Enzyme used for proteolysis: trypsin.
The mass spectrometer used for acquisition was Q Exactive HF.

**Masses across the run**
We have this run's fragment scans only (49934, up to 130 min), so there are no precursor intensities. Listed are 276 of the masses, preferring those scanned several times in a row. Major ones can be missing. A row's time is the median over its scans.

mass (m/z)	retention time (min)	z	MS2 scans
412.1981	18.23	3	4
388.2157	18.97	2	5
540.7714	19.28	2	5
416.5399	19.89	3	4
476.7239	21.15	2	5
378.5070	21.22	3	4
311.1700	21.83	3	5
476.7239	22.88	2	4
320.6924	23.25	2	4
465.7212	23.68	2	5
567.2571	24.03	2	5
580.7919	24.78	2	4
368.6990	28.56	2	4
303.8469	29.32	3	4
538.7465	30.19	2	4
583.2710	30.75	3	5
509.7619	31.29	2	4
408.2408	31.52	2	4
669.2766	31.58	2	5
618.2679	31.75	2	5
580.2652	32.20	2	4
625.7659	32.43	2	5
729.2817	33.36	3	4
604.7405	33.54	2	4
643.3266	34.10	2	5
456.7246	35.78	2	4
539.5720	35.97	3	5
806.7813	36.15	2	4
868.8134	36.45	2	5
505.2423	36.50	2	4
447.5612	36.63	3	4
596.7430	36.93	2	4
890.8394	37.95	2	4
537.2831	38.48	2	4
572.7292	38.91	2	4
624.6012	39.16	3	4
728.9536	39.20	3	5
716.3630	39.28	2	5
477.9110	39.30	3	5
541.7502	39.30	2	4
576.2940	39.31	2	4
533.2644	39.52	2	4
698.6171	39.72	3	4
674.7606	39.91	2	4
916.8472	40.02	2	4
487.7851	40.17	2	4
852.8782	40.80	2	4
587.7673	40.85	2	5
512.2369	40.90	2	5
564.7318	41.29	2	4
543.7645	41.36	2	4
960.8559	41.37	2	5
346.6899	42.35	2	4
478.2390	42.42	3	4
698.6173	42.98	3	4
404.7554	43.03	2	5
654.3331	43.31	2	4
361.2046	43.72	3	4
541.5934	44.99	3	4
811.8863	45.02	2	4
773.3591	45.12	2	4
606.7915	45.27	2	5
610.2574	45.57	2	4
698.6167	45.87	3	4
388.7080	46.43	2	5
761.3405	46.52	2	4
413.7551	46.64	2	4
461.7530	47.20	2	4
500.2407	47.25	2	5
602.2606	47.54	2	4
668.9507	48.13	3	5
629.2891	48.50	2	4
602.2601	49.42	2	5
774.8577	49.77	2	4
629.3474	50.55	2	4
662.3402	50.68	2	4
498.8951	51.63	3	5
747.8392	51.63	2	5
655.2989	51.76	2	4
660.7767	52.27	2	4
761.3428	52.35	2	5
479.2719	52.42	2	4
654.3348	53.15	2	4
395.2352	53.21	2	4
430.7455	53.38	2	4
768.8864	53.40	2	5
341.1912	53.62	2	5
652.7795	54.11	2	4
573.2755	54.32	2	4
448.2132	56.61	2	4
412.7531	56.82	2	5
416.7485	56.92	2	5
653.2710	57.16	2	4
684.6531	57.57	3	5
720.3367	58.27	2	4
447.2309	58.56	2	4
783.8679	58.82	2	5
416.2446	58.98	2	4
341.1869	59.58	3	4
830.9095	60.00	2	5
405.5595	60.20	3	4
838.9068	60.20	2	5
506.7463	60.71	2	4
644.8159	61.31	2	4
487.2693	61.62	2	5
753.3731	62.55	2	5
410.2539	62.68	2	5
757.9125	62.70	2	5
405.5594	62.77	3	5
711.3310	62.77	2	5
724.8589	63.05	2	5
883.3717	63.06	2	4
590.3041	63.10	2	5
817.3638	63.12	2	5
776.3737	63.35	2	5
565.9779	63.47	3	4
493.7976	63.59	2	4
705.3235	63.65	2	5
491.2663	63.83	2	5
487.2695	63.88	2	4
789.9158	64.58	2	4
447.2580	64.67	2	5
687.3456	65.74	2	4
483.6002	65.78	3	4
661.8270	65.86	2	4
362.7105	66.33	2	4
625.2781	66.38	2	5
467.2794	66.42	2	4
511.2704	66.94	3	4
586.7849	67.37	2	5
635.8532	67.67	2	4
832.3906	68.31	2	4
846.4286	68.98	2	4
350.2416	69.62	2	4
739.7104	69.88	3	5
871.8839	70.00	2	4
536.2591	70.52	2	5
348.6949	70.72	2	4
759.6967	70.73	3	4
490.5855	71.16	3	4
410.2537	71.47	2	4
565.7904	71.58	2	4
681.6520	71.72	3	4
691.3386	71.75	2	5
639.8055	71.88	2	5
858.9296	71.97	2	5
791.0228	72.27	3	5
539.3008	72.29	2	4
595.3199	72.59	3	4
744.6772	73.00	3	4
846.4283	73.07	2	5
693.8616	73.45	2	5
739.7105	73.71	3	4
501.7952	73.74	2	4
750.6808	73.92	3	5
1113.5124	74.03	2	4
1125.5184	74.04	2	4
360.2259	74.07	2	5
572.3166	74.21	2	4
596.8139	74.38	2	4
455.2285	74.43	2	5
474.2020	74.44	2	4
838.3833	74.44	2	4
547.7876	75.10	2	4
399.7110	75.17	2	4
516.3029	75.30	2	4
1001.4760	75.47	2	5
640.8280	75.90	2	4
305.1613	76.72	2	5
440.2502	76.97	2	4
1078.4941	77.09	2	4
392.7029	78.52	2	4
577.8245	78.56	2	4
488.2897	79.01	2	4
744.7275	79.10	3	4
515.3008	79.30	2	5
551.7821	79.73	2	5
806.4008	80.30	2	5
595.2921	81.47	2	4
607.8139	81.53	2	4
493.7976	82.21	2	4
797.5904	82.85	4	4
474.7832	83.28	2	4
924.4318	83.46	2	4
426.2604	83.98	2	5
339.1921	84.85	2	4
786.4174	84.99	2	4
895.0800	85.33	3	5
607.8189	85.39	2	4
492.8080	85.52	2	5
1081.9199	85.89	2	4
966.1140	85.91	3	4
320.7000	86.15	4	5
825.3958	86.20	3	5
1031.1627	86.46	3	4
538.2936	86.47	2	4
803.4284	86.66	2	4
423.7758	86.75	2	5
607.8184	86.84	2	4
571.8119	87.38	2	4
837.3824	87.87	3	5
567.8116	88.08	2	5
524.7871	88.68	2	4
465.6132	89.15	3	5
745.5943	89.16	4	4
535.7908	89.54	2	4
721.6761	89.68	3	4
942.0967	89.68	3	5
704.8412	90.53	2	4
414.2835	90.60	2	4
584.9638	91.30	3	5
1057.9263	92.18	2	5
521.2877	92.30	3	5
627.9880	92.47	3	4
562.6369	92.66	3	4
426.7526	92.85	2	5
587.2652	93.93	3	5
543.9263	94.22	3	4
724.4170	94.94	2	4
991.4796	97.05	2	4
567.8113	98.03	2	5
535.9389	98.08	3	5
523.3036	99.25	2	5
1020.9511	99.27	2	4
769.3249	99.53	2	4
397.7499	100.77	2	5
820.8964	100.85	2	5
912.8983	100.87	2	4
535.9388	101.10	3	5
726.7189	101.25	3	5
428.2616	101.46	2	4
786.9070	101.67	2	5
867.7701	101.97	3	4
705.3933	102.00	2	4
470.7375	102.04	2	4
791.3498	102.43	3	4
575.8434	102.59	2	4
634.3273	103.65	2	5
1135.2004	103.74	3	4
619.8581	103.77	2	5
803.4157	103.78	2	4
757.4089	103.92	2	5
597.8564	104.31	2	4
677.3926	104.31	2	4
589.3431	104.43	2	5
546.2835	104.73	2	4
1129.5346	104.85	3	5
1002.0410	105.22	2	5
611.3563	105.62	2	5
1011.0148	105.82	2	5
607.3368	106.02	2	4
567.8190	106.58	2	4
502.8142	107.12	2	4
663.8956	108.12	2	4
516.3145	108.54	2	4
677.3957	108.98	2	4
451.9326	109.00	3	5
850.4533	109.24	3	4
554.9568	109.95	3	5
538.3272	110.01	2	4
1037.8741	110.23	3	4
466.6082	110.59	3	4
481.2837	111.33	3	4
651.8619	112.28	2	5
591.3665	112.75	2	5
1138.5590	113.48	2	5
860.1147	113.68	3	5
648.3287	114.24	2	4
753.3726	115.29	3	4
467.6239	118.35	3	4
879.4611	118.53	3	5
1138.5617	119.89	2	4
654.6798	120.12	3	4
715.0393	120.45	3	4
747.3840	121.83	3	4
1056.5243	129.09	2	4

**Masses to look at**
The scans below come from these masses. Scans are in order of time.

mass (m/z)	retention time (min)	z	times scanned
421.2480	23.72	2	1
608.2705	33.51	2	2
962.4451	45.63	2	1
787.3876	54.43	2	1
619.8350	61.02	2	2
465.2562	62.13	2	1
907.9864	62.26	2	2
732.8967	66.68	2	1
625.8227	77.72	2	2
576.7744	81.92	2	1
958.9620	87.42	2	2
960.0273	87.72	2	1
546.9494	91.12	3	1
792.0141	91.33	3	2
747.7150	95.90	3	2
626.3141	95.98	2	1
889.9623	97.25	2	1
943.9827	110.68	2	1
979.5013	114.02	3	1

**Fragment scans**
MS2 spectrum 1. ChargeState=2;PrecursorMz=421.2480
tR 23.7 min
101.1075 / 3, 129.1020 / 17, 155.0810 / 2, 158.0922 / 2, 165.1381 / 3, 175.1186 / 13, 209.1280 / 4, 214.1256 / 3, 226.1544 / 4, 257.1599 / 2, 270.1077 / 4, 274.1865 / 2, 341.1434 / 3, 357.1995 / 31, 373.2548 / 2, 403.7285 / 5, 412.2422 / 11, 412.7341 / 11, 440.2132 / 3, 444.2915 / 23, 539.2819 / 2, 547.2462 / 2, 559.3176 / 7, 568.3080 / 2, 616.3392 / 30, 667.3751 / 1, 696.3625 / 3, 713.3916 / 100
Candidates, best first: {"KPGDAVVR": "99%"}
Explained peaks:
101.1075 / 3 a1, 129.1020 / 17 none, 155.0810 / 2 int PG, 158.0922 / 2 y1-17, 165.1381 / 3 none, 175.1186 / 13 y1, 209.1280 / 4 b2-17, 214.1256 / 3 none, 226.1544 / 4 b2, 257.1599 / 2 y2-17, 270.1077 / 4 int PGD, 274.1865 / 2 y2, 341.1434 / 3 int PGDA, 357.1995 / 31 y7^2, 373.2548 / 2 y3, 403.7285 / 5 none, 412.2422 / 11 precursor-18^2, 412.7341 / 11 precursor-17^2, 440.2132 / 3 int PGDAV, 444.2915 / 23 y4, 539.2819 / 2 int PGDAVV, 547.2462 / 2 none, 559.3176 / 7 y5, 568.3080 / 2 b6, 616.3392 / 30 y6, 667.3751 / 1 b7, 696.3625 / 3 y7-17, 713.3916 / 100 y7

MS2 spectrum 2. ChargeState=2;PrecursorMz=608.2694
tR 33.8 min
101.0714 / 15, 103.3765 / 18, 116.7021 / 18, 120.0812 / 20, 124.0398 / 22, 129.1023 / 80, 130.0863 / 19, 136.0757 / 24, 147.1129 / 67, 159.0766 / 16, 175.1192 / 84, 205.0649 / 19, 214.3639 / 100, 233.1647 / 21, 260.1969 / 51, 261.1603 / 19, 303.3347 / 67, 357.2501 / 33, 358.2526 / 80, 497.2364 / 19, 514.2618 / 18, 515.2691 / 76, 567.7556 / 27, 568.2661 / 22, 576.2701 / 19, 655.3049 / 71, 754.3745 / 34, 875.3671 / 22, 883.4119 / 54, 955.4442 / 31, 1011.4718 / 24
Candidates, best first: {"GM[Oxidation]QEVYTSER": "95%"}
Explained peaks:
101.0714 / 15 imm(Q), 103.3765 / 18 none, 116.7021 / 18 none, 120.0812 / 20 none, 124.0398 / 22 none, 129.1023 / 80 none, 130.0863 / 19 none, 136.0757 / 24 imm(Y), 147.1129 / 67 none, 159.0766 / 16 none, 175.1192 / 84 y1, 205.0649 / 19 b2, 214.3639 / 100 none, 233.1647 / 21 none, 260.1969 / 51 none, 261.1603 / 19 none, 303.3347 / 67 none, 357.2501 / 33 none, 358.2526 / 80 none, 497.2364 / 19 y8-18^2, 514.2618 / 18 none, 515.2691 / 76 none, 567.7556 / 27 none, 568.2661 / 22 none, 576.2701 / 19 precursor-64^2, 655.3049 / 71 y5, 754.3745 / 34 y6, 875.3671 / 22 none, 883.4119 / 54 y7, 955.4442 / 31 none, 1011.4718 / 24 y8

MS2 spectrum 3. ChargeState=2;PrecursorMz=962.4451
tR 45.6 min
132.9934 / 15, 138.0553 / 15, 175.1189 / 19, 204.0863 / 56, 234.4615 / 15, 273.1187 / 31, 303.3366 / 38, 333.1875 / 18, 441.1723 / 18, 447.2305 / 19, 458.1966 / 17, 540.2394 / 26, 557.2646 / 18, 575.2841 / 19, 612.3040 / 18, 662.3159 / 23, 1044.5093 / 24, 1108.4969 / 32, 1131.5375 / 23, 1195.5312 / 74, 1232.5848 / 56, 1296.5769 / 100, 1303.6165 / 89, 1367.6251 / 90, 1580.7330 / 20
Candidates, best first: {"ASNAGGVATSGLEM[Oxidation]SQNSAR": "99%"}
Explained peaks:
132.9934 / 15 none, 138.0553 / 15 none, 175.1189 / 19 y1, 204.0863 / 56 none, 234.4615 / 15 none, 273.1187 / 31 b3, 303.3366 / 38 none, 333.1875 / 18 y3, 441.1723 / 18 b6-17, 447.2305 / 19 y4, 458.1966 / 17 b6, 540.2394 / 26 b7-17, 557.2646 / 18 b7, 575.2841 / 19 y5, 612.3040 / 18 none, 662.3159 / 23 y6, 1044.5093 / 24 none, 1108.4969 / 32 y10, 1131.5375 / 23 y11-64, 1195.5312 / 74 y11, 1232.5848 / 56 y12-64, 1296.5769 / 100 y12, 1303.6165 / 89 y13-64, 1367.6251 / 90 y13, 1580.7330 / 20 y16

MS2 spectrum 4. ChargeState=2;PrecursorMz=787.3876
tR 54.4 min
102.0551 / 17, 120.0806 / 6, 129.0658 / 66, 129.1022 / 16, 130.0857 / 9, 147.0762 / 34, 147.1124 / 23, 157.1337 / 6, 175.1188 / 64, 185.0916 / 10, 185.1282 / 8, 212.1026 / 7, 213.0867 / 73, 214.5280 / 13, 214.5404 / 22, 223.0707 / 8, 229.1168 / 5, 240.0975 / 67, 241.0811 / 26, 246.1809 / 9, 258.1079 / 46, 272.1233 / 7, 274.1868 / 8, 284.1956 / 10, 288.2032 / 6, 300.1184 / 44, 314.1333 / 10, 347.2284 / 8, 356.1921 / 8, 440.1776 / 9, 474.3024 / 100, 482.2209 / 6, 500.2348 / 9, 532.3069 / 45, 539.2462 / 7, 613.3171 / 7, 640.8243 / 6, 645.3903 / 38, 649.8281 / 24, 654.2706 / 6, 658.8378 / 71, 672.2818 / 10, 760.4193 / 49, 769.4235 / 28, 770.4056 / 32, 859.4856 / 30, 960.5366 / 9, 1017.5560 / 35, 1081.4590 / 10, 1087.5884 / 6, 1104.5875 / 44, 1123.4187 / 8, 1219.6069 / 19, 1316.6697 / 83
Candidates, best first: {"EQPDSGTVDIGQTVK": "99%"}
Explained peaks:
102.0551 / 17 a1, 120.0806 / 6 none, 129.0658 / 66 none, 129.1022 / 16 y1-18, 130.0857 / 9 y1-17, 147.0762 / 34 none, 147.1124 / 23 y1, 157.1337 / 6 none, 175.1188 / 64 none, 185.0916 / 10 int PD-28, 185.1282 / 8 none, 212.1026 / 7 none, 213.0867 / 73 int PD, 214.5280 / 13 none, 214.5404 / 22 none, 223.0707 / 8 none, 229.1168 / 5 int DI, 240.0975 / 67 b2-18, 241.0811 / 26 b2-17, 246.1809 / 9 y2, 258.1079 / 46 b2, 272.1233 / 7 none, 274.1868 / 8 none, 284.1956 / 10 none, 288.2032 / 6 none, 300.1184 / 44 int PDS, 314.1333 / 10 none, 347.2284 / 8 y3, 356.1921 / 8 none, 440.1776 / 9 none, 474.3024 / 100 none, 482.2209 / 6 none, 500.2348 / 9 none, 532.3069 / 45 y5, 539.2462 / 7 none, 613.3171 / 7 none, 640.8243 / 6 none, 645.3903 / 38 y6, 649.8281 / 24 y13-18^2, 654.2706 / 6 none, 658.8378 / 71 y13^2, 672.2818 / 10 none, 760.4193 / 49 y7, 769.4235 / 28 none, 770.4056 / 32 none, 859.4856 / 30 y8, 960.5366 / 9 y9, 1017.5560 / 35 y10, 1081.4590 / 10 none, 1087.5884 / 6 none, 1104.5875 / 44 y11, 1123.4187 / 8 none, 1219.6069 / 19 y12, 1316.6697 / 83 y13

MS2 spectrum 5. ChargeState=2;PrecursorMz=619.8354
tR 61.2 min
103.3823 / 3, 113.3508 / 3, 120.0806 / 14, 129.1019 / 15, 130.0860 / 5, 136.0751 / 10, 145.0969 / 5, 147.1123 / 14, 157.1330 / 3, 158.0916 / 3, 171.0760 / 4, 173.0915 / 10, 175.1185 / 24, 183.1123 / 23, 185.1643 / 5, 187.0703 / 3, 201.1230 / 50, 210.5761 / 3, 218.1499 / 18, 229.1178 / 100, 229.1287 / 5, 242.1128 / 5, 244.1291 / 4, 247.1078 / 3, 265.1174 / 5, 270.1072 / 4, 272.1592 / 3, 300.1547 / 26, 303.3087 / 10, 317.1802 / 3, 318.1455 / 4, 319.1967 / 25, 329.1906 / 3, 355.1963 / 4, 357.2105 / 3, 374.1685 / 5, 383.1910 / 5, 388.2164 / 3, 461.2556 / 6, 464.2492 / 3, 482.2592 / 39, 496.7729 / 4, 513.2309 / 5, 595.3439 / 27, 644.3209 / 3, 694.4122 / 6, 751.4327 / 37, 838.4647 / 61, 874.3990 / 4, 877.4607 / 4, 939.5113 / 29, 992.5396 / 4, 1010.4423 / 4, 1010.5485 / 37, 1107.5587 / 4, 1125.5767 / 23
Candidates, best first: {"LN[Deamidated]ATSGVIYTAK": "99%"}
Explained peaks:
103.3823 / 3 none, 113.3508 / 3 none, 120.0806 / 14 none, 129.1019 / 15 y1-18, 130.0860 / 5 y1-17, 136.0751 / 10 imm(Y), 145.0969 / 5 int AT-28, 147.1123 / 14 y1, 157.1330 / 3 none, 158.0916 / 3 none, 171.0760 / 4 none, 173.0915 / 10 int AT, 175.1185 / 24 none, 183.1123 / 23 none, 185.1643 / 5 none, 187.0703 / 3 int N[Deamidated]A, 201.1230 / 50 a2, 210.5761 / 3 none, 218.1499 / 18 y2, 229.1178 / 100 b2, 229.1287 / 5 none, 242.1128 / 5 none, 244.1291 / 4 int SGV, 247.1078 / 3 int YT-18, 265.1174 / 5 int YT, 270.1072 / 4 none, 272.1592 / 3 a3, 300.1547 / 26 b3, 303.3087 / 10 none, 317.1802 / 3 none, 318.1455 / 4 none, 319.1967 / 25 y3, 329.1906 / 3 none, 355.1963 / 4 none, 357.2105 / 3 int SGVI, 374.1685 / 5 none, 383.1910 / 5 b4-18, 388.2164 / 3 none, 461.2556 / 6 y9-18^2, 464.2492 / 3 y4-18, 482.2592 / 39 y4, 496.7729 / 4 y10-18^2, 513.2309 / 5 none, 595.3439 / 27 y5, 644.3209 / 3 b7, 694.4122 / 6 y6, 751.4327 / 37 y7, 838.4647 / 61 y8, 874.3990 / 4 none, 877.4607 / 4 none, 939.5113 / 29 y9, 992.5396 / 4 y10-18, 1010.4423 / 4 none, 1010.5485 / 37 y10, 1107.5587 / 4 y11-18, 1125.5767 / 23 y11

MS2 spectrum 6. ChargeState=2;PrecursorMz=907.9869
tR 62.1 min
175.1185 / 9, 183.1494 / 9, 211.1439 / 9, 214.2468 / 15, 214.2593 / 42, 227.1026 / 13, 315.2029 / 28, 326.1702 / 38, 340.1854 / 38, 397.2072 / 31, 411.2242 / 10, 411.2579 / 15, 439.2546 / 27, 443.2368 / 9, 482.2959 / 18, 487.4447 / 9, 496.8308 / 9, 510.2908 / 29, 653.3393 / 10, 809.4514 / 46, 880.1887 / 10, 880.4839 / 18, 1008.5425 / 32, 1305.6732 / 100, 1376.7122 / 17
Candidates, best first: {"LPEVAPAEGAAP[Oxidation]APAAAPAK": "20%", "LPEVAPAEGAAPAP[Oxidation]AAAPAK": "20%", "something else": "60%"}
Explained peaks, assuming the first:
175.1185 / 9 none, 183.1494 / 9 a2, 211.1439 / 9 b2, 214.2468 / 15 none, 214.2593 / 42 none, 227.1026 / 13 int PE, 315.2029 / 28 y3, 326.1702 / 38 int PEV, 340.1854 / 38 b3, 397.2072 / 31 int PEVA, 411.2242 / 10 none, 411.2579 / 15 a4, 439.2546 / 27 b4, 443.2368 / 9 none, 482.2959 / 18 a5, 487.4447 / 9 none, 496.8308 / 9 none, 510.2908 / 29 b5, 653.3393 / 10 y15^2, 809.4514 / 46 y9, 880.1887 / 10 none, 880.4839 / 18 y10, 1008.5425 / 32 y12, 1305.6732 / 100 y15, 1376.7122 / 17 y16

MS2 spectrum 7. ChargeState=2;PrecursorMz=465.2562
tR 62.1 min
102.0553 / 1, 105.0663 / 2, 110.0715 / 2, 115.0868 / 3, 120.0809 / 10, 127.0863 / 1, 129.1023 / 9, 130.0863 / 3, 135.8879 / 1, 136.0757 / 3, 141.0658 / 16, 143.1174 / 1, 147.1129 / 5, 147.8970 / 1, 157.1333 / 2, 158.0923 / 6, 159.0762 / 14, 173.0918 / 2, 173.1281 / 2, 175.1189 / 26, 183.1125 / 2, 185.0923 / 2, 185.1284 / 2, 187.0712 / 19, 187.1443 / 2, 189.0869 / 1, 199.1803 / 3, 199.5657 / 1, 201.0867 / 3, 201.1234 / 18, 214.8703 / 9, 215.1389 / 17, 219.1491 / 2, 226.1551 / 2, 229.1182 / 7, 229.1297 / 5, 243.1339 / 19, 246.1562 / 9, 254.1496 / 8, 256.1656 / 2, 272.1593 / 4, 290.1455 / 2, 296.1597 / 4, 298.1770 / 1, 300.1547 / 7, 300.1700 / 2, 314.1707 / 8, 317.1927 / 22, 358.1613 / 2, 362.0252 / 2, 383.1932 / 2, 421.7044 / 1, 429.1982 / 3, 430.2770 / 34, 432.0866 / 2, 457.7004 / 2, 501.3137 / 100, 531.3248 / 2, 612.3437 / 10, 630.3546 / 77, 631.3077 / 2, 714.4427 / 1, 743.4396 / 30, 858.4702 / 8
Candidates, best first: {"ADLEALAAR": "99%"}
Explained peaks:
102.0553 / 1 imm(E), 105.0663 / 2 none, 110.0715 / 2 none, 115.0868 / 3 none, 120.0809 / 10 none, 127.0863 / 1 none, 129.1023 / 9 none, 130.0863 / 3 none, 135.8879 / 1 none, 136.0757 / 3 none, 141.0658 / 16 none, 143.1174 / 1 none, 147.1129 / 5 none, 147.8970 / 1 none, 157.1333 / 2 int AL-28, 158.0923 / 6 y1-17, 159.0762 / 14 a2, 173.0918 / 2 int EA-28, 173.1281 / 2 none, 175.1189 / 26 y1, 183.1125 / 2 none, 185.0923 / 2 none, 185.1284 / 2 int AL, 187.0712 / 19 b2, 187.1443 / 2 none, 189.0869 / 1 none, 199.1803 / 3 none, 199.5657 / 1 none, 201.0867 / 3 int EA, 201.1234 / 18 int DL-28, 214.8703 / 9 none, 215.1389 / 17 int LE-28, 219.1491 / 2 none, 226.1551 / 2 none, 229.1182 / 7 int DL, 229.1297 / 5 y2-17, 243.1339 / 19 int LE, 246.1562 / 9 y2, 254.1496 / 8 none, 256.1656 / 2 int ALA, 272.1593 / 4 a3, 290.1455 / 2 none, 296.1597 / 4 int LEA-18, 298.1770 / 1 none, 300.1547 / 7 b3, 300.1700 / 2 y3-17, 314.1707 / 8 int LEA, 317.1927 / 22 y3, 358.1613 / 2 int DLE, 362.0252 / 2 none, 383.1932 / 2 none, 421.7044 / 1 none, 429.1982 / 3 b4, 430.2770 / 34 y4, 432.0866 / 2 none, 457.7004 / 2 none, 501.3137 / 100 y5, 531.3248 / 2 none, 612.3437 / 10 y6-18, 630.3546 / 77 y6, 631.3077 / 2 none, 714.4427 / 1 none, 743.4396 / 30 y7, 858.4702 / 8 y8

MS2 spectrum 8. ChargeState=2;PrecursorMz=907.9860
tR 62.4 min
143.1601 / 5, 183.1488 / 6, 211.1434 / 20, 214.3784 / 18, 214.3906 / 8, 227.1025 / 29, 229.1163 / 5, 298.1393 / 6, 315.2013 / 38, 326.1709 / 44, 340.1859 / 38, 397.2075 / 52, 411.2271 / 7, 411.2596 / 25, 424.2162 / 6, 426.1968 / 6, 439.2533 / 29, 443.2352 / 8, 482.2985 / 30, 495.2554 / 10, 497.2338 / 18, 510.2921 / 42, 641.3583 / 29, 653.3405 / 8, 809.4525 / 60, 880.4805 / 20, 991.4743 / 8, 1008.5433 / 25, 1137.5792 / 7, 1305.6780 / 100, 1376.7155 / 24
Candidates, best first: {"LPEVAPAEGAAPAP[Oxidation]AAAPAK": "70%", "something else": "30%"}
Explained peaks:
143.1601 / 5 none, 183.1488 / 6 a2, 211.1434 / 20 b2, 214.3784 / 18 none, 214.3906 / 8 none, 227.1025 / 29 int PE, 229.1163 / 5 int EV, 298.1393 / 6 int PAE, 315.2013 / 38 y3, 326.1709 / 44 int PEV, 340.1859 / 38 b3, 397.2075 / 52 int PEVA, 411.2271 / 7 none, 411.2596 / 25 a4, 424.2162 / 6 int PAP[Oxidation]AA, 426.1968 / 6 int PAEGA, 439.2533 / 29 b4, 443.2352 / 8 none, 482.2985 / 30 a5, 495.2554 / 10 int PAP[Oxidation]AAA, 497.2338 / 18 int PAEGAA, 510.2921 / 42 b5, 641.3583 / 29 y7, 653.3405 / 8 y15^2, 809.4525 / 60 y9, 880.4805 / 20 y10, 991.4743 / 8 none, 1008.5433 / 25 y12, 1137.5792 / 7 y13, 1305.6780 / 100 y15, 1376.7155 / 24 y16

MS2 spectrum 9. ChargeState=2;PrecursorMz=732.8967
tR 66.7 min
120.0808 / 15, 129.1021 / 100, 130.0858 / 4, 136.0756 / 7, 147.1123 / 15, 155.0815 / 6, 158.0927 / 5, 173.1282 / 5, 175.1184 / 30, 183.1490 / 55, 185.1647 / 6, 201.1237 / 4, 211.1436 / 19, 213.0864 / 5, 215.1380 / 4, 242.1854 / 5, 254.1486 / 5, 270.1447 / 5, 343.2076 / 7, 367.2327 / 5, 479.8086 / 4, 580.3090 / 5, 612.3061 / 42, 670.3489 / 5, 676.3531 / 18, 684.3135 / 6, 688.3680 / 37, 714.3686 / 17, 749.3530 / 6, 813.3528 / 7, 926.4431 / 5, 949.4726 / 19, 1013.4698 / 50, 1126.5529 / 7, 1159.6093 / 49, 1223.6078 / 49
Candidates, best first: {"IKPISLEAM[Oxidation]YQR": "99%"}
Explained peaks:
120.0808 / 15 none, 129.1021 / 100 none, 130.0858 / 4 none, 136.0756 / 7 imm(Y), 147.1123 / 15 none, 155.0815 / 6 none, 158.0927 / 5 y1-17, 173.1282 / 5 none, 175.1184 / 30 y1, 183.1490 / 55 none, 185.1647 / 6 none, 201.1237 / 4 none, 211.1436 / 19 none, 213.0864 / 5 none, 215.1380 / 4 none, 242.1854 / 5 b2, 254.1486 / 5 none, 270.1447 / 5 none, 343.2076 / 7 none, 367.2327 / 5 none, 479.8086 / 4 none, 580.3090 / 5 y10-64^2, 612.3061 / 42 y10^2, 670.3489 / 5 none, 676.3531 / 18 y11^2, 684.3135 / 6 y5, 688.3680 / 37 none, 714.3686 / 17 none, 749.3530 / 6 y6-64, 813.3528 / 7 y6, 926.4431 / 5 y7, 949.4726 / 19 y8-64, 1013.4698 / 50 y8, 1126.5529 / 7 y9, 1159.6093 / 49 y10-64, 1223.6078 / 49 y10

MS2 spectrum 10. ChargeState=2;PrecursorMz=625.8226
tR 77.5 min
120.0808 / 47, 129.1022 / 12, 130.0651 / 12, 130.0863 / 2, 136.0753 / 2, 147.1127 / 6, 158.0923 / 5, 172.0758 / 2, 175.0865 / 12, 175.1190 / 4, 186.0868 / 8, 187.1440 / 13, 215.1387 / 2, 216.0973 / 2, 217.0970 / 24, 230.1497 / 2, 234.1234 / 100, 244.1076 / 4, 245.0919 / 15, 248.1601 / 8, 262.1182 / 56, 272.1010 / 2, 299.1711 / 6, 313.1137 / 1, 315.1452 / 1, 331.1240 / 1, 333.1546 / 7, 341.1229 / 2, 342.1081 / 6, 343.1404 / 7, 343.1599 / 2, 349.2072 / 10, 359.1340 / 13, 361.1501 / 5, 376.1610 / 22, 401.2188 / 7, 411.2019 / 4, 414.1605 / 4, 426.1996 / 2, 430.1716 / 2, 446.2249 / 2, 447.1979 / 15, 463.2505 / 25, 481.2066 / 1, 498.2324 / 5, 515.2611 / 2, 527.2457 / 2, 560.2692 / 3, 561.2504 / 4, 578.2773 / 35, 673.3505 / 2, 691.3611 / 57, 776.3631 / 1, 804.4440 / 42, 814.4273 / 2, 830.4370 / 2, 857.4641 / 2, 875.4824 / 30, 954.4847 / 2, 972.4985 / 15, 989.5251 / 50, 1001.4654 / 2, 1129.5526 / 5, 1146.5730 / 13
Candidates, best first: {"NFNALLDNTTK": "99%"}
Explained peaks:
120.0808 / 47 imm(F), 129.1022 / 12 y1-18, 130.0651 / 12 none, 130.0863 / 2 y1-17, 136.0753 / 2 none, 147.1127 / 6 y1, 158.0923 / 5 int NA-28, 172.0758 / 2 none, 175.0865 / 12 none, 175.1190 / 4 none, 186.0868 / 8 int NA, 187.1440 / 13 none, 215.1387 / 2 none, 216.0973 / 2 int NT, 217.0970 / 24 none, 230.1497 / 2 y2-18, 234.1234 / 100 a2, 244.1076 / 4 b2-18, 245.0919 / 15 b2-17, 248.1601 / 8 y2, 262.1182 / 56 b2, 272.1010 / 2 none, 299.1711 / 6 int NAL, 313.1137 / 1 int DNT-18, 315.1452 / 1 none, 331.1240 / 1 int DNT, 333.1546 / 7 int FNA, 341.1229 / 2 none, 342.1081 / 6 none, 343.1404 / 7 none, 343.1599 / 2 int LDN, 349.2072 / 10 y3, 359.1340 / 13 b3-17, 361.1501 / 5 none, 376.1610 / 22 b3, 401.2188 / 7 none, 411.2019 / 4 none, 414.1605 / 4 none, 426.1996 / 2 none, 430.1716 / 2 b4-17, 446.2249 / 2 y4-17, 447.1979 / 15 b4, 463.2505 / 25 y4, 481.2066 / 1 none, 498.2324 / 5 none, 515.2611 / 2 none, 527.2457 / 2 none, 560.2692 / 3 y5-18, 561.2504 / 4 y5-17, 578.2773 / 35 y5, 673.3505 / 2 y6-18, 691.3611 / 57 y6, 776.3631 / 1 none, 804.4440 / 42 y7, 814.4273 / 2 none, 830.4370 / 2 none, 857.4641 / 2 y8-18, 875.4824 / 30 y8, 954.4847 / 2 none, 972.4985 / 15 y9-17, 989.5251 / 50 y9, 1001.4654 / 2 none, 1129.5526 / 5 none, 1146.5730 / 13 none

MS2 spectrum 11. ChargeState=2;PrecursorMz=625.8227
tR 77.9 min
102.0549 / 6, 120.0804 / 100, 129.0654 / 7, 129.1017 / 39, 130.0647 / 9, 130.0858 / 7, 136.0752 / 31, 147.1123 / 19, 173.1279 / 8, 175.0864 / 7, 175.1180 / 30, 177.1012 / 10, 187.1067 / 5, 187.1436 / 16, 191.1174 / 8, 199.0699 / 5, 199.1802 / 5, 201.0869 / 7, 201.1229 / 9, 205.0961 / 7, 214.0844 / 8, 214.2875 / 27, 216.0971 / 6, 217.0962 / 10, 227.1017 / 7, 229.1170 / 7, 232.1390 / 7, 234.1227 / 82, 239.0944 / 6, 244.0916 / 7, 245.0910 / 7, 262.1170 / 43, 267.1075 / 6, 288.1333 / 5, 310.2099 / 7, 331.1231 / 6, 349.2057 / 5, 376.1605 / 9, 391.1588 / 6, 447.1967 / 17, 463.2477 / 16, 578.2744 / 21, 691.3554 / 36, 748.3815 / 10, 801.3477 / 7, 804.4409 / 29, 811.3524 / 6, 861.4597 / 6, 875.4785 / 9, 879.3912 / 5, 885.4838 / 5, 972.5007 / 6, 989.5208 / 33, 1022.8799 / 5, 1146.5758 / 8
Same precursor as scan 10 and at about the same time. Shared peaks include that scan's y1, y3, y4, y5, y6, y7, y8 and y9.
Candidates, best first: {"NFNALLDNTTK": "99%"}
Explained peaks:
102.0549 / 6 none, 120.0804 / 100 imm(F), 129.0654 / 7 none, 129.1017 / 39 y1-18, 130.0647 / 9 none, 130.0858 / 7 y1-17, 136.0752 / 31 none, 147.1123 / 19 y1, 173.1279 / 8 none, 175.0864 / 7 none, 175.1180 / 30 none, 177.1012 / 10 none, 187.1067 / 5 none, 187.1436 / 16 none, 191.1174 / 8 none, 199.0699 / 5 none, 199.1802 / 5 none, 201.0869 / 7 none, 201.1229 / 9 int LD-28, 205.0961 / 7 none, 214.0844 / 8 none, 214.2875 / 27 none, 216.0971 / 6 int NT, 217.0962 / 10 none, 227.1017 / 7 none, 229.1170 / 7 int LD, 232.1390 / 7 none, 234.1227 / 82 a2, 239.0944 / 6 none, 244.0916 / 7 none, 245.0910 / 7 b2-17, 262.1170 / 43 b2, 267.1075 / 6 none, 288.1333 / 5 none, 310.2099 / 7 none, 331.1231 / 6 int DNT, 349.2057 / 5 y3, 376.1605 / 9 b3, 391.1588 / 6 none, 447.1967 / 17 b4, 463.2477 / 16 y4, 578.2744 / 21 y5, 691.3554 / 36 y6, 748.3815 / 10 none, 801.3477 / 7 none, 804.4409 / 29 y7, 811.3524 / 6 none, 861.4597 / 6 none, 875.4785 / 9 y8, 879.3912 / 5 none, 885.4838 / 5 none, 972.5007 / 6 y9-17, 989.5208 / 33 y9, 1022.8799 / 5 none, 1146.5758 / 8 none
Another precursor seems to contribute: GDAFITTEIER [z=2] - 175.1180 y1, 244.0916 b3, 391.1588 b4, 748.3815 y6, 861.4597 y7

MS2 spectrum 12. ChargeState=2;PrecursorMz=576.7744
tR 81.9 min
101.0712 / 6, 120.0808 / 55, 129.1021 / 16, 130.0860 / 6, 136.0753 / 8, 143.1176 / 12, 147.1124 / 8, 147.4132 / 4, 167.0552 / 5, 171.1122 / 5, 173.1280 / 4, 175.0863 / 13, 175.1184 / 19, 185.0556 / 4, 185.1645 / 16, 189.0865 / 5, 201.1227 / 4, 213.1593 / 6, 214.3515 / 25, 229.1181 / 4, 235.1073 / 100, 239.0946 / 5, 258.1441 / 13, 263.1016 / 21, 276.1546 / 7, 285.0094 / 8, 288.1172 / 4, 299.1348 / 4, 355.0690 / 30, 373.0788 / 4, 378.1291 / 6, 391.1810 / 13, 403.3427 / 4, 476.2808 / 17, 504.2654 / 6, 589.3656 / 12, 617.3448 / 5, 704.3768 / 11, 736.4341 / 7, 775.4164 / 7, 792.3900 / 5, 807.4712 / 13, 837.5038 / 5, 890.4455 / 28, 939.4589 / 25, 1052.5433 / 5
Candidates, best first: {"DFDASLLDEK": "99%"}
Explained peaks:
101.0712 / 6 none, 120.0808 / 55 imm(F), 129.1021 / 16 y1-18, 130.0860 / 6 y1-17, 136.0753 / 8 none, 143.1176 / 12 none, 147.1124 / 8 y1, 147.4132 / 4 none, 167.0552 / 5 none, 171.1122 / 5 none, 173.1280 / 4 int SL-28, 175.0863 / 13 none, 175.1184 / 19 none, 185.0556 / 4 none, 185.1645 / 16 none, 189.0865 / 5 none, 201.1227 / 4 int SL, 213.1593 / 6 none, 214.3515 / 25 none, 229.1181 / 4 int LD, 235.1073 / 100 a2, 239.0946 / 5 none, 258.1441 / 13 y2-18, 263.1016 / 21 b2, 276.1546 / 7 y2, 285.0094 / 8 none, 288.1172 / 4 none, 299.1348 / 4 none, 355.0690 / 30 none, 373.0788 / 4 none, 378.1291 / 6 b3, 391.1810 / 13 y3, 403.3427 / 4 none, 476.2808 / 17 none, 504.2654 / 6 y4, 589.3656 / 12 none, 617.3448 / 5 y5, 704.3768 / 11 y6, 736.4341 / 7 none, 775.4164 / 7 y7, 792.3900 / 5 none, 807.4712 / 13 none, 837.5038 / 5 none, 890.4455 / 28 y8, 939.4589 / 25 none, 1052.5433 / 5 none

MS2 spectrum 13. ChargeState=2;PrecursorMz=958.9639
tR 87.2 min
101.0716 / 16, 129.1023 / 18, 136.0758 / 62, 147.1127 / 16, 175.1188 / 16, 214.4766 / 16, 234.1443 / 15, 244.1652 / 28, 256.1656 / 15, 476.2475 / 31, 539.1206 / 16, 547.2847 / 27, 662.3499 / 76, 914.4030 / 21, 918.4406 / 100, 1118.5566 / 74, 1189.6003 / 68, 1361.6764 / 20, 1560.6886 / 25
Candidates, best first: {"GFYSTTAASIGWQAGGQSK": "90%"}
Explained peaks:
101.0716 / 16 imm(Q), 129.1023 / 18 y1-18, 136.0758 / 62 imm(Y), 147.1127 / 16 y1, 175.1188 / 16 none, 214.4766 / 16 none, 234.1443 / 15 y2, 244.1652 / 28 none, 256.1656 / 15 none, 476.2475 / 31 y5, 539.1206 / 16 none, 547.2847 / 27 y6, 662.3499 / 76 none, 914.4030 / 21 none, 918.4406 / 100 y9, 1118.5566 / 74 y11, 1189.6003 / 68 y12, 1361.6764 / 20 y14, 1560.6886 / 25 none

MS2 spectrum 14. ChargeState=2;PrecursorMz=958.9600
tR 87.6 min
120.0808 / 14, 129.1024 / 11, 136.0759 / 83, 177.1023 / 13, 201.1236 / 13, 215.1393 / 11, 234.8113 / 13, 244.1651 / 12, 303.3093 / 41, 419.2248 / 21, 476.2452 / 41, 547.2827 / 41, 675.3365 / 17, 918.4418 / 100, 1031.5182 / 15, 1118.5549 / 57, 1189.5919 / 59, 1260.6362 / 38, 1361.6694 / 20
The same precursor as scan 13 and at about the same time. The peaks in common include scan 13's y5, y6, y9, y11, y12 and y14.
Candidates, best first: {"GFYSTTAASIGWQAGGQSK": "99%"}
Explained peaks:
120.0808 / 14 imm(F), 129.1024 / 11 y1-18, 136.0759 / 83 imm(Y), 177.1023 / 13 a2, 201.1236 / 13 int SI, 215.1393 / 11 none, 234.8113 / 13 none, 244.1651 / 12 none, 303.3093 / 41 none, 419.2248 / 21 y4, 476.2452 / 41 y5, 547.2827 / 41 y6, 675.3365 / 17 y7, 918.4418 / 100 y9, 1031.5182 / 15 y10, 1118.5549 / 57 y11, 1189.5919 / 59 y12, 1260.6362 / 38 y13, 1361.6694 / 20 y14

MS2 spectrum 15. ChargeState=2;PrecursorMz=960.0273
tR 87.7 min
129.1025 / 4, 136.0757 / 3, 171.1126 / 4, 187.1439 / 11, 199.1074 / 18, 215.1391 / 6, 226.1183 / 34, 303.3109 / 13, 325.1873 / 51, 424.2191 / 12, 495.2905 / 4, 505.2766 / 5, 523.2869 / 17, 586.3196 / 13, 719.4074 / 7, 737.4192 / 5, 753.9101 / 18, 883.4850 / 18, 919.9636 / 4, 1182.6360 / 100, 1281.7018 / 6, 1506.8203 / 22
Candidates, best first: {"TLPTPQVPTTPVTPAEAAK": "90%"}
Explained peaks:
129.1025 / 4 y1-18, 136.0757 / 3 none, 171.1126 / 4 int PT-28, 187.1439 / 11 a2, 199.1074 / 18 int PT, 215.1391 / 6 b2, 226.1183 / 34 int PQ, 303.3109 / 13 none, 325.1873 / 51 int PQV, 424.2191 / 12 int PTPQ, 495.2905 / 4 none, 505.2766 / 5 none, 523.2869 / 17 int PTPQV, 586.3196 / 13 y6, 719.4074 / 7 b7-18, 737.4192 / 5 b7, 753.9101 / 18 y15^2, 883.4850 / 18 y9, 919.9636 / 4 none, 1182.6360 / 100 y12, 1281.7018 / 6 y13, 1506.8203 / 22 y15

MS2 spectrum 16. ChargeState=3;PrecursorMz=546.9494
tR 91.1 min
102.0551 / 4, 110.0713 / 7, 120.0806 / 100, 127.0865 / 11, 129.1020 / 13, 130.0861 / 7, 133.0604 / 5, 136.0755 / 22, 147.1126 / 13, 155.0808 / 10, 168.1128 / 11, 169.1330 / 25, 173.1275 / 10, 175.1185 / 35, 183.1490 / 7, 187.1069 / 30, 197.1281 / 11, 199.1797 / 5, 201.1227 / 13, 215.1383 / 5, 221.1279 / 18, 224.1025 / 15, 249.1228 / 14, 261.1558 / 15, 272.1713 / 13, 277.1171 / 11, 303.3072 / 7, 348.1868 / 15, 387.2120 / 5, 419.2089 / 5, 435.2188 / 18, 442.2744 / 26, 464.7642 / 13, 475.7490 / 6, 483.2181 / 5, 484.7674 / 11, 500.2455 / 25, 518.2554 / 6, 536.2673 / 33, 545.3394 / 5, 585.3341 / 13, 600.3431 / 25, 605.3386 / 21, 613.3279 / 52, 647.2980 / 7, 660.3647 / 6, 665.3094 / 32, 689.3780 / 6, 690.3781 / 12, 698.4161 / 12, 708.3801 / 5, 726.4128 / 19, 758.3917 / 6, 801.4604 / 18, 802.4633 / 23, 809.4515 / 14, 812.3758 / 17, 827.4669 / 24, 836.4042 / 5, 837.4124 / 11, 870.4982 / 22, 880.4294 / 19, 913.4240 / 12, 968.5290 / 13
Candidates, best first: {"DRDLILTFETSSGGK": "99%"}
Explained peaks:
102.0551 / 4 imm(E), 110.0713 / 7 none, 120.0806 / 100 imm(F), 127.0865 / 11 none, 129.1020 / 13 y1-18, 130.0861 / 7 y1-17, 133.0604 / 5 none, 136.0755 / 22 none, 147.1126 / 13 y1, 155.0808 / 10 none, 168.1128 / 11 none, 169.1330 / 25 none, 173.1275 / 10 none, 175.1185 / 35 none, 183.1490 / 7 none, 187.1069 / 30 y2-17, 197.1281 / 11 int LT-18, 199.1797 / 5 none, 201.1227 / 13 none, 215.1383 / 5 int LT, 221.1279 / 18 int TF-28, 224.1025 / 15 none, 249.1228 / 14 int TF, 261.1558 / 15 y3, 272.1713 / 13 none, 277.1171 / 11 int FE, 303.3072 / 7 none, 348.1868 / 15 y4, 387.2120 / 5 none, 419.2089 / 5 none, 435.2188 / 18 y5, 442.2744 / 26 none, 464.7642 / 13 none, 475.7490 / 6 none, 483.2181 / 5 b4-17, 484.7674 / 11 none, 500.2455 / 25 b4, 518.2554 / 6 y6-18, 536.2673 / 33 y6, 545.3394 / 5 none, 585.3341 / 13 a5, 600.3431 / 25 none, 605.3386 / 21 none, 613.3279 / 52 b5, 647.2980 / 7 y7-18, 660.3647 / 6 none, 665.3094 / 32 y7, 689.3780 / 6 none, 690.3781 / 12 none, 698.4161 / 12 a6, 708.3801 / 5 none, 726.4128 / 19 b6, 758.3917 / 6 none, 801.4604 / 18 none, 802.4633 / 23 none, 809.4515 / 14 b7-18, 812.3758 / 17 y8, 827.4669 / 24 b7, 836.4042 / 5 none, 837.4124 / 11 none, 870.4982 / 22 none, 880.4294 / 19 none, 913.4240 / 12 y9, 968.5290 / 13 none

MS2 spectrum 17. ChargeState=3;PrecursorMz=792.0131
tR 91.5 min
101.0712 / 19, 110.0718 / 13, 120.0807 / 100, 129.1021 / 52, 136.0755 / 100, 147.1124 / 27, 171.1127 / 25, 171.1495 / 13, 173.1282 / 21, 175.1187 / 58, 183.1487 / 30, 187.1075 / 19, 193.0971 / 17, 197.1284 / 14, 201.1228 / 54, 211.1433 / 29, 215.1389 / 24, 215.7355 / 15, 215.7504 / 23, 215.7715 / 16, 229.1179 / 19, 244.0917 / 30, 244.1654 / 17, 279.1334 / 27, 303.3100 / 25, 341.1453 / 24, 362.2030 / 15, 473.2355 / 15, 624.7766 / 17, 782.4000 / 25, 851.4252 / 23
Candidates, best first: no confident match

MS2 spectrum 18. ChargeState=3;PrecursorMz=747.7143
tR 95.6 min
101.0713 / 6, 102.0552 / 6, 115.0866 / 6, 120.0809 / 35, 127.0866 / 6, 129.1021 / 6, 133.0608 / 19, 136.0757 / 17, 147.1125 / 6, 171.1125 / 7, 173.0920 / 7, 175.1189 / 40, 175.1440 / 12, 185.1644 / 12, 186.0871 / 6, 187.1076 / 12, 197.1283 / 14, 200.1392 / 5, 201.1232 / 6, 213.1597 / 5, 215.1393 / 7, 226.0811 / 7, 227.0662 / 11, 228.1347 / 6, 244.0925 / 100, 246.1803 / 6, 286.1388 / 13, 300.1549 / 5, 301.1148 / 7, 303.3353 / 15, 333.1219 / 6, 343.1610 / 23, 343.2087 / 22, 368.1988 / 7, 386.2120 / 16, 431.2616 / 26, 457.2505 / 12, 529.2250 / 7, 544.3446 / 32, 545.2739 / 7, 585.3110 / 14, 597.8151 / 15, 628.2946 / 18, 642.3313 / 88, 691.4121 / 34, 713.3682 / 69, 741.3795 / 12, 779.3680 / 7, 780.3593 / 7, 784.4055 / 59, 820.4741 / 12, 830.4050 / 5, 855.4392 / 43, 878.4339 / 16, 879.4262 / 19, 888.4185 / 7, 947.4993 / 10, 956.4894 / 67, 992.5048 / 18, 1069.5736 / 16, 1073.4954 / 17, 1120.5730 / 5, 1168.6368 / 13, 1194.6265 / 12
Candidates, best first: {"DQVGEVIM[Oxidation]GQVLTAAAGQNPAR": "99%"}
Explained peaks:
101.0713 / 6 imm(Q), 102.0552 / 6 imm(E), 115.0866 / 6 none, 120.0809 / 35 none, 127.0866 / 6 none, 129.1021 / 6 none, 133.0608 / 19 none, 136.0757 / 17 none, 147.1125 / 6 none, 171.1125 / 7 none, 173.0920 / 7 int TA, 175.1189 / 40 y1, 175.1440 / 12 none, 185.1644 / 12 int VI-28, 186.0871 / 6 int GQ, 187.1076 / 12 none, 197.1283 / 14 int LT-18, 200.1392 / 5 int QV-28, 201.1232 / 6 none, 213.1597 / 5 int VI, 215.1393 / 7 int LT, 226.0811 / 7 b2-18, 227.0662 / 11 b2-17, 228.1347 / 6 int QV, 244.0925 / 100 b2, 246.1803 / 6 none, 286.1388 / 13 int VGE, 300.1549 / 5 none, 301.1148 / 7 none, 303.3353 / 15 none, 333.1219 / 6 int M[Oxidation]GQ, 343.1610 / 23 b3, 343.2087 / 22 y3, 368.1988 / 7 none, 386.2120 / 16 none, 431.2616 / 26 none, 457.2505 / 12 y4, 529.2250 / 7 b5, 544.3446 / 32 none, 545.2739 / 7 none, 585.3110 / 14 y5, 597.8151 / 15 none, 628.2946 / 18 b6, 642.3313 / 88 y6, 691.4121 / 34 none, 713.3682 / 69 y7, 741.3795 / 12 b7, 779.3680 / 7 none, 780.3593 / 7 none, 784.4055 / 59 y8, 820.4741 / 12 none, 830.4050 / 5 none, 855.4392 / 43 y9, 878.4339 / 16 none, 879.4262 / 19 none, 888.4185 / 7 b8, 947.4993 / 10 none, 956.4894 / 67 y10, 992.5048 / 18 none, 1069.5736 / 16 y11, 1073.4954 / 17 b10, 1120.5730 / 5 none, 1168.6368 / 13 y12, 1194.6265 / 12 none

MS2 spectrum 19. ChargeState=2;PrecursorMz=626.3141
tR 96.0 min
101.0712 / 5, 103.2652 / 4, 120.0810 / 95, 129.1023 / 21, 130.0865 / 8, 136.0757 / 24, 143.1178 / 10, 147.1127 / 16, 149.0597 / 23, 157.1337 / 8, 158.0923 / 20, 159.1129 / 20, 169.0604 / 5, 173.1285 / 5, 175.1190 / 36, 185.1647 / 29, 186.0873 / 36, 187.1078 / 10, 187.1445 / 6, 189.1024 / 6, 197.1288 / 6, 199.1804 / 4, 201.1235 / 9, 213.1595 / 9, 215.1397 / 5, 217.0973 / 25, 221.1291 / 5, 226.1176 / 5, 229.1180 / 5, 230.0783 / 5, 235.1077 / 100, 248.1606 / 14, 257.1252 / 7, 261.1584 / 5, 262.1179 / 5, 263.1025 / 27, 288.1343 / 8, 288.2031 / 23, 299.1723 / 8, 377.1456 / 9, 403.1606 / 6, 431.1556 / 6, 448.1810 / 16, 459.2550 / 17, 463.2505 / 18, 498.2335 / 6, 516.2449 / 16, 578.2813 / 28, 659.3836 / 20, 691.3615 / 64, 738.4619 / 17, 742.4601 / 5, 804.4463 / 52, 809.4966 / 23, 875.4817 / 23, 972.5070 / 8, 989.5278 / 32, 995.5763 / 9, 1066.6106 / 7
Against scan 11, this peptide measures about 0.98 Da heavier. Shared peaks include scan 11's y1, y4, y5, y6, y7, y8 and y9. Shifted by that mass: that scan's b2 to 263.1025, b3 to 377.1456, b4 to 448.1810.
Candidates, best first: {"N[Deamidated]FNALLDNTTK": "95%"}
Explained peaks:
101.0712 / 5 none, 103.2652 / 4 none, 120.0810 / 95 imm(F), 129.1023 / 21 y1-18, 130.0865 / 8 y1-17, 136.0757 / 24 none, 143.1178 / 10 none, 147.1127 / 16 y1, 149.0597 / 23 none, 157.1337 / 8 none, 158.0923 / 20 int NA-28, 159.1129 / 20 none, 169.0604 / 5 none, 173.1285 / 5 none, 175.1190 / 36 none, 185.1647 / 29 none, 186.0873 / 36 int NA, 187.1078 / 10 none, 187.1445 / 6 none, 189.1024 / 6 none, 197.1288 / 6 none, 199.1804 / 4 none, 201.1235 / 9 int LD-28, 213.1595 / 9 none, 215.1397 / 5 none, 217.0973 / 25 none, 221.1291 / 5 none, 226.1176 / 5 none, 229.1180 / 5 int LD, 230.0783 / 5 int DN, 235.1077 / 100 a2, 248.1606 / 14 y2, 257.1252 / 7 none, 261.1584 / 5 none, 262.1179 / 5 int FN, 263.1025 / 27 b2, 288.1343 / 8 none, 288.2031 / 23 none, 299.1723 / 8 int NAL, 377.1456 / 9 b3, 403.1606 / 6 none, 431.1556 / 6 b4-17, 448.1810 / 16 b4, 459.2550 / 17 none, 463.2505 / 18 y4, 498.2335 / 6 none, 516.2449 / 16 none, 578.2813 / 28 y5, 659.3836 / 20 none, 691.3615 / 64 y6, 738.4619 / 17 none, 742.4601 / 5 none, 804.4463 / 52 y7, 809.4966 / 23 none, 875.4817 / 23 y8, 972.5070 / 8 y9-17, 989.5278 / 32 y9, 995.5763 / 9 none, 1066.6106 / 7 none

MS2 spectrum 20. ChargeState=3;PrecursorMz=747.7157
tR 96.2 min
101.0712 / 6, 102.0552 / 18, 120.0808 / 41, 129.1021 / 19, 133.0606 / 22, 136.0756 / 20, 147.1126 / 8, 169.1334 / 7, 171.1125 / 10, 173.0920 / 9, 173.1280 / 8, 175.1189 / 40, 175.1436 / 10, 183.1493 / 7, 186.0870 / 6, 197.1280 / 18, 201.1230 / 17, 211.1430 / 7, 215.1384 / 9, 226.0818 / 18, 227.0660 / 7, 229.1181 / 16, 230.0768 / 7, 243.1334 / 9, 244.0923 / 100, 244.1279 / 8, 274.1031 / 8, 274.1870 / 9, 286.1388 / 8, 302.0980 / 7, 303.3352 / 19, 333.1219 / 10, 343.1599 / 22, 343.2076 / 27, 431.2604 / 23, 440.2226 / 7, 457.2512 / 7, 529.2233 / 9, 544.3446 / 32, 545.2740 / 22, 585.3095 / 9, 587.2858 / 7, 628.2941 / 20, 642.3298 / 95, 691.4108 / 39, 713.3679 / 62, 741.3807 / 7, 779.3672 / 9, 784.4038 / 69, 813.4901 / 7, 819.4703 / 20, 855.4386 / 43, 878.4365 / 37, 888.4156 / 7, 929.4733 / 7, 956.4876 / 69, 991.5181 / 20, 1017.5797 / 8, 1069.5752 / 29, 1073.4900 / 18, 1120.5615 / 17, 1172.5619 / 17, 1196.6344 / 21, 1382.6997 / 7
The same precursor as scan 18. Shared peaks include that scan's y4, y5, y6, y7, y8, y9, y10 and y11.
Candidates, best first: {"DQVGEVIM[Oxidation]GQVLTAAAGQNPAR": "99%"}
Explained peaks:
101.0712 / 6 imm(Q), 102.0552 / 18 imm(E), 120.0808 / 41 none, 129.1021 / 19 none, 133.0606 / 22 none, 136.0756 / 20 none, 147.1126 / 8 none, 169.1334 / 7 none, 171.1125 / 10 none, 173.0920 / 9 int TA, 173.1280 / 8 none, 175.1189 / 40 y1, 175.1436 / 10 none, 183.1493 / 7 none, 186.0870 / 6 int GQ, 197.1280 / 18 int LT-18, 201.1230 / 17 int EV-28, 211.1430 / 7 none, 215.1384 / 9 int LT, 226.0818 / 18 b2-18, 227.0660 / 7 b2-17, 229.1181 / 16 int EV, 230.0768 / 7 none, 243.1334 / 9 none, 244.0923 / 100 b2, 244.1279 / 8 int TAA, 274.1031 / 8 none, 274.1870 / 9 none, 286.1388 / 8 int VGE, 302.0980 / 7 none, 303.3352 / 19 none, 333.1219 / 10 int M[Oxidation]GQ, 343.1599 / 22 b3, 343.2076 / 27 y3, 431.2604 / 23 none, 440.2226 / 7 y4-17, 457.2512 / 7 y4, 529.2233 / 9 b5, 544.3446 / 32 none, 545.2740 / 22 none, 585.3095 / 9 y5, 587.2858 / 7 none, 628.2941 / 20 b6, 642.3298 / 95 y6, 691.4108 / 39 none, 713.3679 / 62 y7, 741.3807 / 7 b7, 779.3672 / 9 none, 784.4038 / 69 y8, 813.4901 / 7 none, 819.4703 / 20 none, 855.4386 / 43 y9, 878.4365 / 37 none, 888.4156 / 7 b8, 929.4733 / 7 none, 956.4876 / 69 y10, 991.5181 / 20 none, 1017.5797 / 8 none, 1069.5752 / 29 y11, 1073.4900 / 18 b10, 1120.5615 / 17 none, 1172.5619 / 17 b11, 1196.6344 / 21 none, 1382.6997 / 7 none

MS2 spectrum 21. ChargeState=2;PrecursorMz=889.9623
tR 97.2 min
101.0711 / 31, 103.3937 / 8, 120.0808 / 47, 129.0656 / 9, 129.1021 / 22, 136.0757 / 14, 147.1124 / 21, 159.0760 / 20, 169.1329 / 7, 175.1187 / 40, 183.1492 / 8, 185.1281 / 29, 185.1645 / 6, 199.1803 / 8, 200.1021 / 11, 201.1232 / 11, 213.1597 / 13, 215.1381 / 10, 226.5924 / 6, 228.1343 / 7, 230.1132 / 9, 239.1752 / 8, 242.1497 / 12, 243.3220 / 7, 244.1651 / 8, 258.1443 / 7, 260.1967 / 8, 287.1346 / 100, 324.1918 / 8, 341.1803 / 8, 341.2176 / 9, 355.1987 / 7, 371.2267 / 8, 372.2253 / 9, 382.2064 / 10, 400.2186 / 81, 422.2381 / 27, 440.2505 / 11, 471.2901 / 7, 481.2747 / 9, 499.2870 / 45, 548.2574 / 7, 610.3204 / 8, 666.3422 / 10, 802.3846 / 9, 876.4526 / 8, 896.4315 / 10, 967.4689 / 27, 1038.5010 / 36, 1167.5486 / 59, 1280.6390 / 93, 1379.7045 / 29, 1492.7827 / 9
Candidates, best first: {"SAQLVIEAATENYELK": "99%"}
Explained peaks:
101.0711 / 31 imm(Q), 103.3937 / 8 none, 120.0808 / 47 none, 129.0656 / 9 none, 129.1021 / 22 y1-18, 136.0757 / 14 imm(Y), 147.1124 / 21 y1, 159.0760 / 20 b2, 169.1329 / 7 none, 175.1187 / 40 none, 183.1492 / 8 none, 185.1281 / 29 none, 185.1645 / 6 int LV-28, 199.1803 / 8 none, 200.1021 / 11 int AQ, 201.1232 / 11 none, 213.1597 / 13 int LV, 215.1381 / 10 none, 226.5924 / 6 none, 228.1343 / 7 none, 230.1132 / 9 none, 239.1752 / 8 none, 242.1497 / 12 int QL, 243.3220 / 7 none, 244.1651 / 8 none, 258.1443 / 7 none, 260.1967 / 8 y2, 287.1346 / 100 b3, 324.1918 / 8 none, 341.1803 / 8 none, 341.2176 / 9 int QLV, 355.1987 / 7 none, 371.2267 / 8 y3-18, 372.2253 / 9 a4, 382.2064 / 10 b4-18, 400.2186 / 81 b4, 422.2381 / 27 none, 440.2505 / 11 none, 471.2901 / 7 a5, 481.2747 / 9 b5-18, 499.2870 / 45 b5, 548.2574 / 7 none, 610.3204 / 8 none, 666.3422 / 10 y5, 802.3846 / 9 none, 876.4526 / 8 none, 896.4315 / 10 y7, 967.4689 / 27 y8, 1038.5010 / 36 y9, 1167.5486 / 59 y10, 1280.6390 / 93 y11, 1379.7045 / 29 y12, 1492.7827 / 9 y13

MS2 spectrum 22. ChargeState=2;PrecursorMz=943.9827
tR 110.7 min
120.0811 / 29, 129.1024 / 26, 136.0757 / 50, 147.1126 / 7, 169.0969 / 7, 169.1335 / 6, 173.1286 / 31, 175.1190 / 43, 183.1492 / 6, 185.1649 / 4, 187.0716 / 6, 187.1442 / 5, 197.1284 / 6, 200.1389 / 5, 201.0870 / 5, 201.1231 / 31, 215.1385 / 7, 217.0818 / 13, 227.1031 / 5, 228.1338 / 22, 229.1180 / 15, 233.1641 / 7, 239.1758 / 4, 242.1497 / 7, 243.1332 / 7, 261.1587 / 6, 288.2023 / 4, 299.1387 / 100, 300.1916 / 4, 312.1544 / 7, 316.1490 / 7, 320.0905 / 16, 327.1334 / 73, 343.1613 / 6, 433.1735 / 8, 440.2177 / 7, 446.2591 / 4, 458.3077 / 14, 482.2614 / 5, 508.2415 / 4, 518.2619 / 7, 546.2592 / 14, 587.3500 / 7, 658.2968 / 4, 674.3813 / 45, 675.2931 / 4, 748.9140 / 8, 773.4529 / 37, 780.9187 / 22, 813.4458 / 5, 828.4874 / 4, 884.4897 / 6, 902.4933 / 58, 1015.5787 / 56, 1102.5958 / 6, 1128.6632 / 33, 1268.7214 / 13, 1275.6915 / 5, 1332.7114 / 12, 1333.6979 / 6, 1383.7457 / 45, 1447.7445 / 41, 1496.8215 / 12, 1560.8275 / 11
Candidates, best first: {"YYLN[Deamidated]GM[Oxidation]LLEVSEGIIR": "90%"}
Explained peaks:
120.0811 / 29 none, 129.1024 / 26 none, 136.0757 / 50 imm(Y), 147.1126 / 7 none, 169.0969 / 7 none, 169.1335 / 6 none, 173.1286 / 31 none, 175.1190 / 43 y1, 183.1492 / 6 none, 185.1649 / 4 none, 187.0716 / 6 int EG, 187.1442 / 5 none, 197.1284 / 6 none, 200.1389 / 5 none, 201.0870 / 5 none, 201.1231 / 31 int LN[Deamidated]-28, 215.1385 / 7 int LE-28, 217.0818 / 13 int SE, 227.1031 / 5 none, 228.1338 / 22 none, 229.1180 / 15 int LN[Deamidated], 233.1641 / 7 none, 239.1758 / 4 none, 242.1497 / 7 none, 243.1332 / 7 int LE, 261.1587 / 6 none, 288.2023 / 4 y2, 299.1387 / 100 a2, 300.1916 / 4 none, 312.1544 / 7 none, 316.1490 / 7 int EVS, 320.0905 / 16 int N[Deamidated]GM[Oxidation], 327.1334 / 73 b2, 343.1613 / 6 none, 433.1735 / 8 int LN[Deamidated]GM[Oxidation], 440.2177 / 7 b3, 446.2591 / 4 none, 458.3077 / 14 y4, 482.2614 / 5 none, 508.2415 / 4 none, 518.2619 / 7 none, 546.2592 / 14 none, 587.3500 / 7 y5, 658.2968 / 4 none, 674.3813 / 45 y6, 675.2931 / 4 none, 748.9140 / 8 y14-64^2, 773.4529 / 37 y7, 780.9187 / 22 y14^2, 813.4458 / 5 none, 828.4874 / 4 none, 884.4897 / 6 y8-18, 902.4933 / 58 y8, 1015.5787 / 56 y9, 1102.5958 / 6 none, 1128.6632 / 33 y10, 1268.7214 / 13 y12-64, 1275.6915 / 5 y11, 1332.7114 / 12 y12, 1333.6979 / 6 none, 1383.7457 / 45 y13-64, 1447.7445 / 41 y13, 1496.8215 / 12 y14-64, 1560.8275 / 11 y14

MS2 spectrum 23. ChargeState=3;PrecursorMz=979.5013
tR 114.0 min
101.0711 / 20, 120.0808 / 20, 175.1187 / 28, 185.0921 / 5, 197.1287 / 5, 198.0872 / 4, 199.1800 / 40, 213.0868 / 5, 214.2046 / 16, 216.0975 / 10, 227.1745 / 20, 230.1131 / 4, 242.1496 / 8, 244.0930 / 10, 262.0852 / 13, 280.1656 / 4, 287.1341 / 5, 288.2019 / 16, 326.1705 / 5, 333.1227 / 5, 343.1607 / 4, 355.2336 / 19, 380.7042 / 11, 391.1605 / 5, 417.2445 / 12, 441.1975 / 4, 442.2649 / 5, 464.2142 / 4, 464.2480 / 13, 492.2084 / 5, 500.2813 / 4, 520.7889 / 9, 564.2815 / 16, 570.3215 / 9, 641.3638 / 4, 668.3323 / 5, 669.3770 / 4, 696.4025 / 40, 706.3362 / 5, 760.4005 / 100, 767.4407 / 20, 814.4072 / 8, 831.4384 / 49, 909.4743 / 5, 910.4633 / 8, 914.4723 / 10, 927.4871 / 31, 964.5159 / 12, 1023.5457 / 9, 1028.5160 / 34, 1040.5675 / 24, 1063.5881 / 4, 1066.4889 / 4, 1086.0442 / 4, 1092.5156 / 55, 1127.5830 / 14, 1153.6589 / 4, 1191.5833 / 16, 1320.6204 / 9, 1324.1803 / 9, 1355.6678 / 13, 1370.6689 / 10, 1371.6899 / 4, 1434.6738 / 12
Candidates, best first: {"LLQSQATNAILTTFNEVNM[Oxidation]APVM[Oxidation]ELR": "99%"}
Explained peaks:
101.0711 / 20 imm(Q), 120.0808 / 20 imm(F), 175.1187 / 28 y1, 185.0921 / 5 none, 197.1287 / 5 int PV, 198.0872 / 4 int QS-18, 199.1800 / 40 a2, 213.0868 / 5 none, 214.2046 / 16 none, 216.0975 / 10 int QS, 227.1745 / 20 b2, 230.1131 / 4 none, 242.1496 / 8 int LQ, 244.0930 / 10 int NE, 262.0852 / 13 int NM[Oxidation], 280.1656 / 4 none, 287.1341 / 5 int SQA, 288.2019 / 16 y2, 326.1705 / 5 none, 333.1227 / 5 int NM[Oxidation]A, 343.1607 / 4 int NEV, 355.2336 / 19 b3, 380.7042 / 11 y6^2, 391.1605 / 5 int FNE, 417.2445 / 12 y3, 441.1975 / 4 none, 442.2649 / 5 b4, 464.2142 / 4 int TTFN, 464.2480 / 13 none, 492.2084 / 5 int TFNE, 500.2813 / 4 y4-64, 520.7889 / 9 none, 564.2815 / 16 y4, 570.3215 / 9 b5, 641.3638 / 4 b6, 668.3323 / 5 none, 669.3770 / 4 none, 696.4025 / 40 y6-64, 706.3362 / 5 none, 760.4005 / 100 y6, 767.4407 / 20 y7-64, 814.4072 / 8 y7-17, 831.4384 / 49 y7, 909.4743 / 5 b9-18, 910.4633 / 8 b9-17, 914.4723 / 10 y8-64, 927.4871 / 31 b9, 964.5159 / 12 none, 1023.5457 / 9 b10-17, 1028.5160 / 34 y9-64, 1040.5675 / 24 b10, 1063.5881 / 4 none, 1066.4889 / 4 none, 1086.0442 / 4 none, 1092.5156 / 55 y9, 1127.5830 / 14 y10-64, 1153.6589 / 4 b11, 1191.5833 / 16 y10, 1320.6204 / 9 y11, 1324.1803 / 9 none, 1355.6678 / 13 y24^2, 1370.6689 / 10 y12-64, 1371.6899 / 4 none, 1434.6738 / 12 y12

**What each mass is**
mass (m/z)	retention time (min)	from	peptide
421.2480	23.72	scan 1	KPGDAVVR
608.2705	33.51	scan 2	GM[Oxidation]QEVYTSER
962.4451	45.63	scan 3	ASNAGGVATSGLEM[Oxidation]SQNSAR
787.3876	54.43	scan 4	EQPDSGTVDIGQTVK
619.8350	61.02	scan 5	LN[Deamidated]ATSGVIYTAK
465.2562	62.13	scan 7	ADLEALAAR
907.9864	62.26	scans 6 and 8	LPEVAPAEGAAPAP[Oxidation]AAAPAK (uncertain)
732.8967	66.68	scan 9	IKPISLEAM[Oxidation]YQR
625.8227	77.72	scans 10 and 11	NFNALLDNTTK
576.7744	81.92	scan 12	DFDASLLDEK
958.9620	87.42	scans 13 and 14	GFYSTTAASIGWQAGGQSK
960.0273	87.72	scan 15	TLPTPQVPTTPVTPAEAAK
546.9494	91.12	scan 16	DRDLILTFETSSGGK
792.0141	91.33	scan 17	unknown
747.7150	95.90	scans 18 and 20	DQVGEVIM[Oxidation]GQVLTAAAGQNPAR
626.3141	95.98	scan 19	N[Deamidated]FNALLDNTTK
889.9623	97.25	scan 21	SAQLVIEAATENYELK
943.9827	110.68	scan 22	YYLN[Deamidated]GM[Oxidation]LLEVSEGIIR
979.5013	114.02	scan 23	LLQSQATNAILTTFNEVNM[Oxidation]APVM[Oxidation]ELR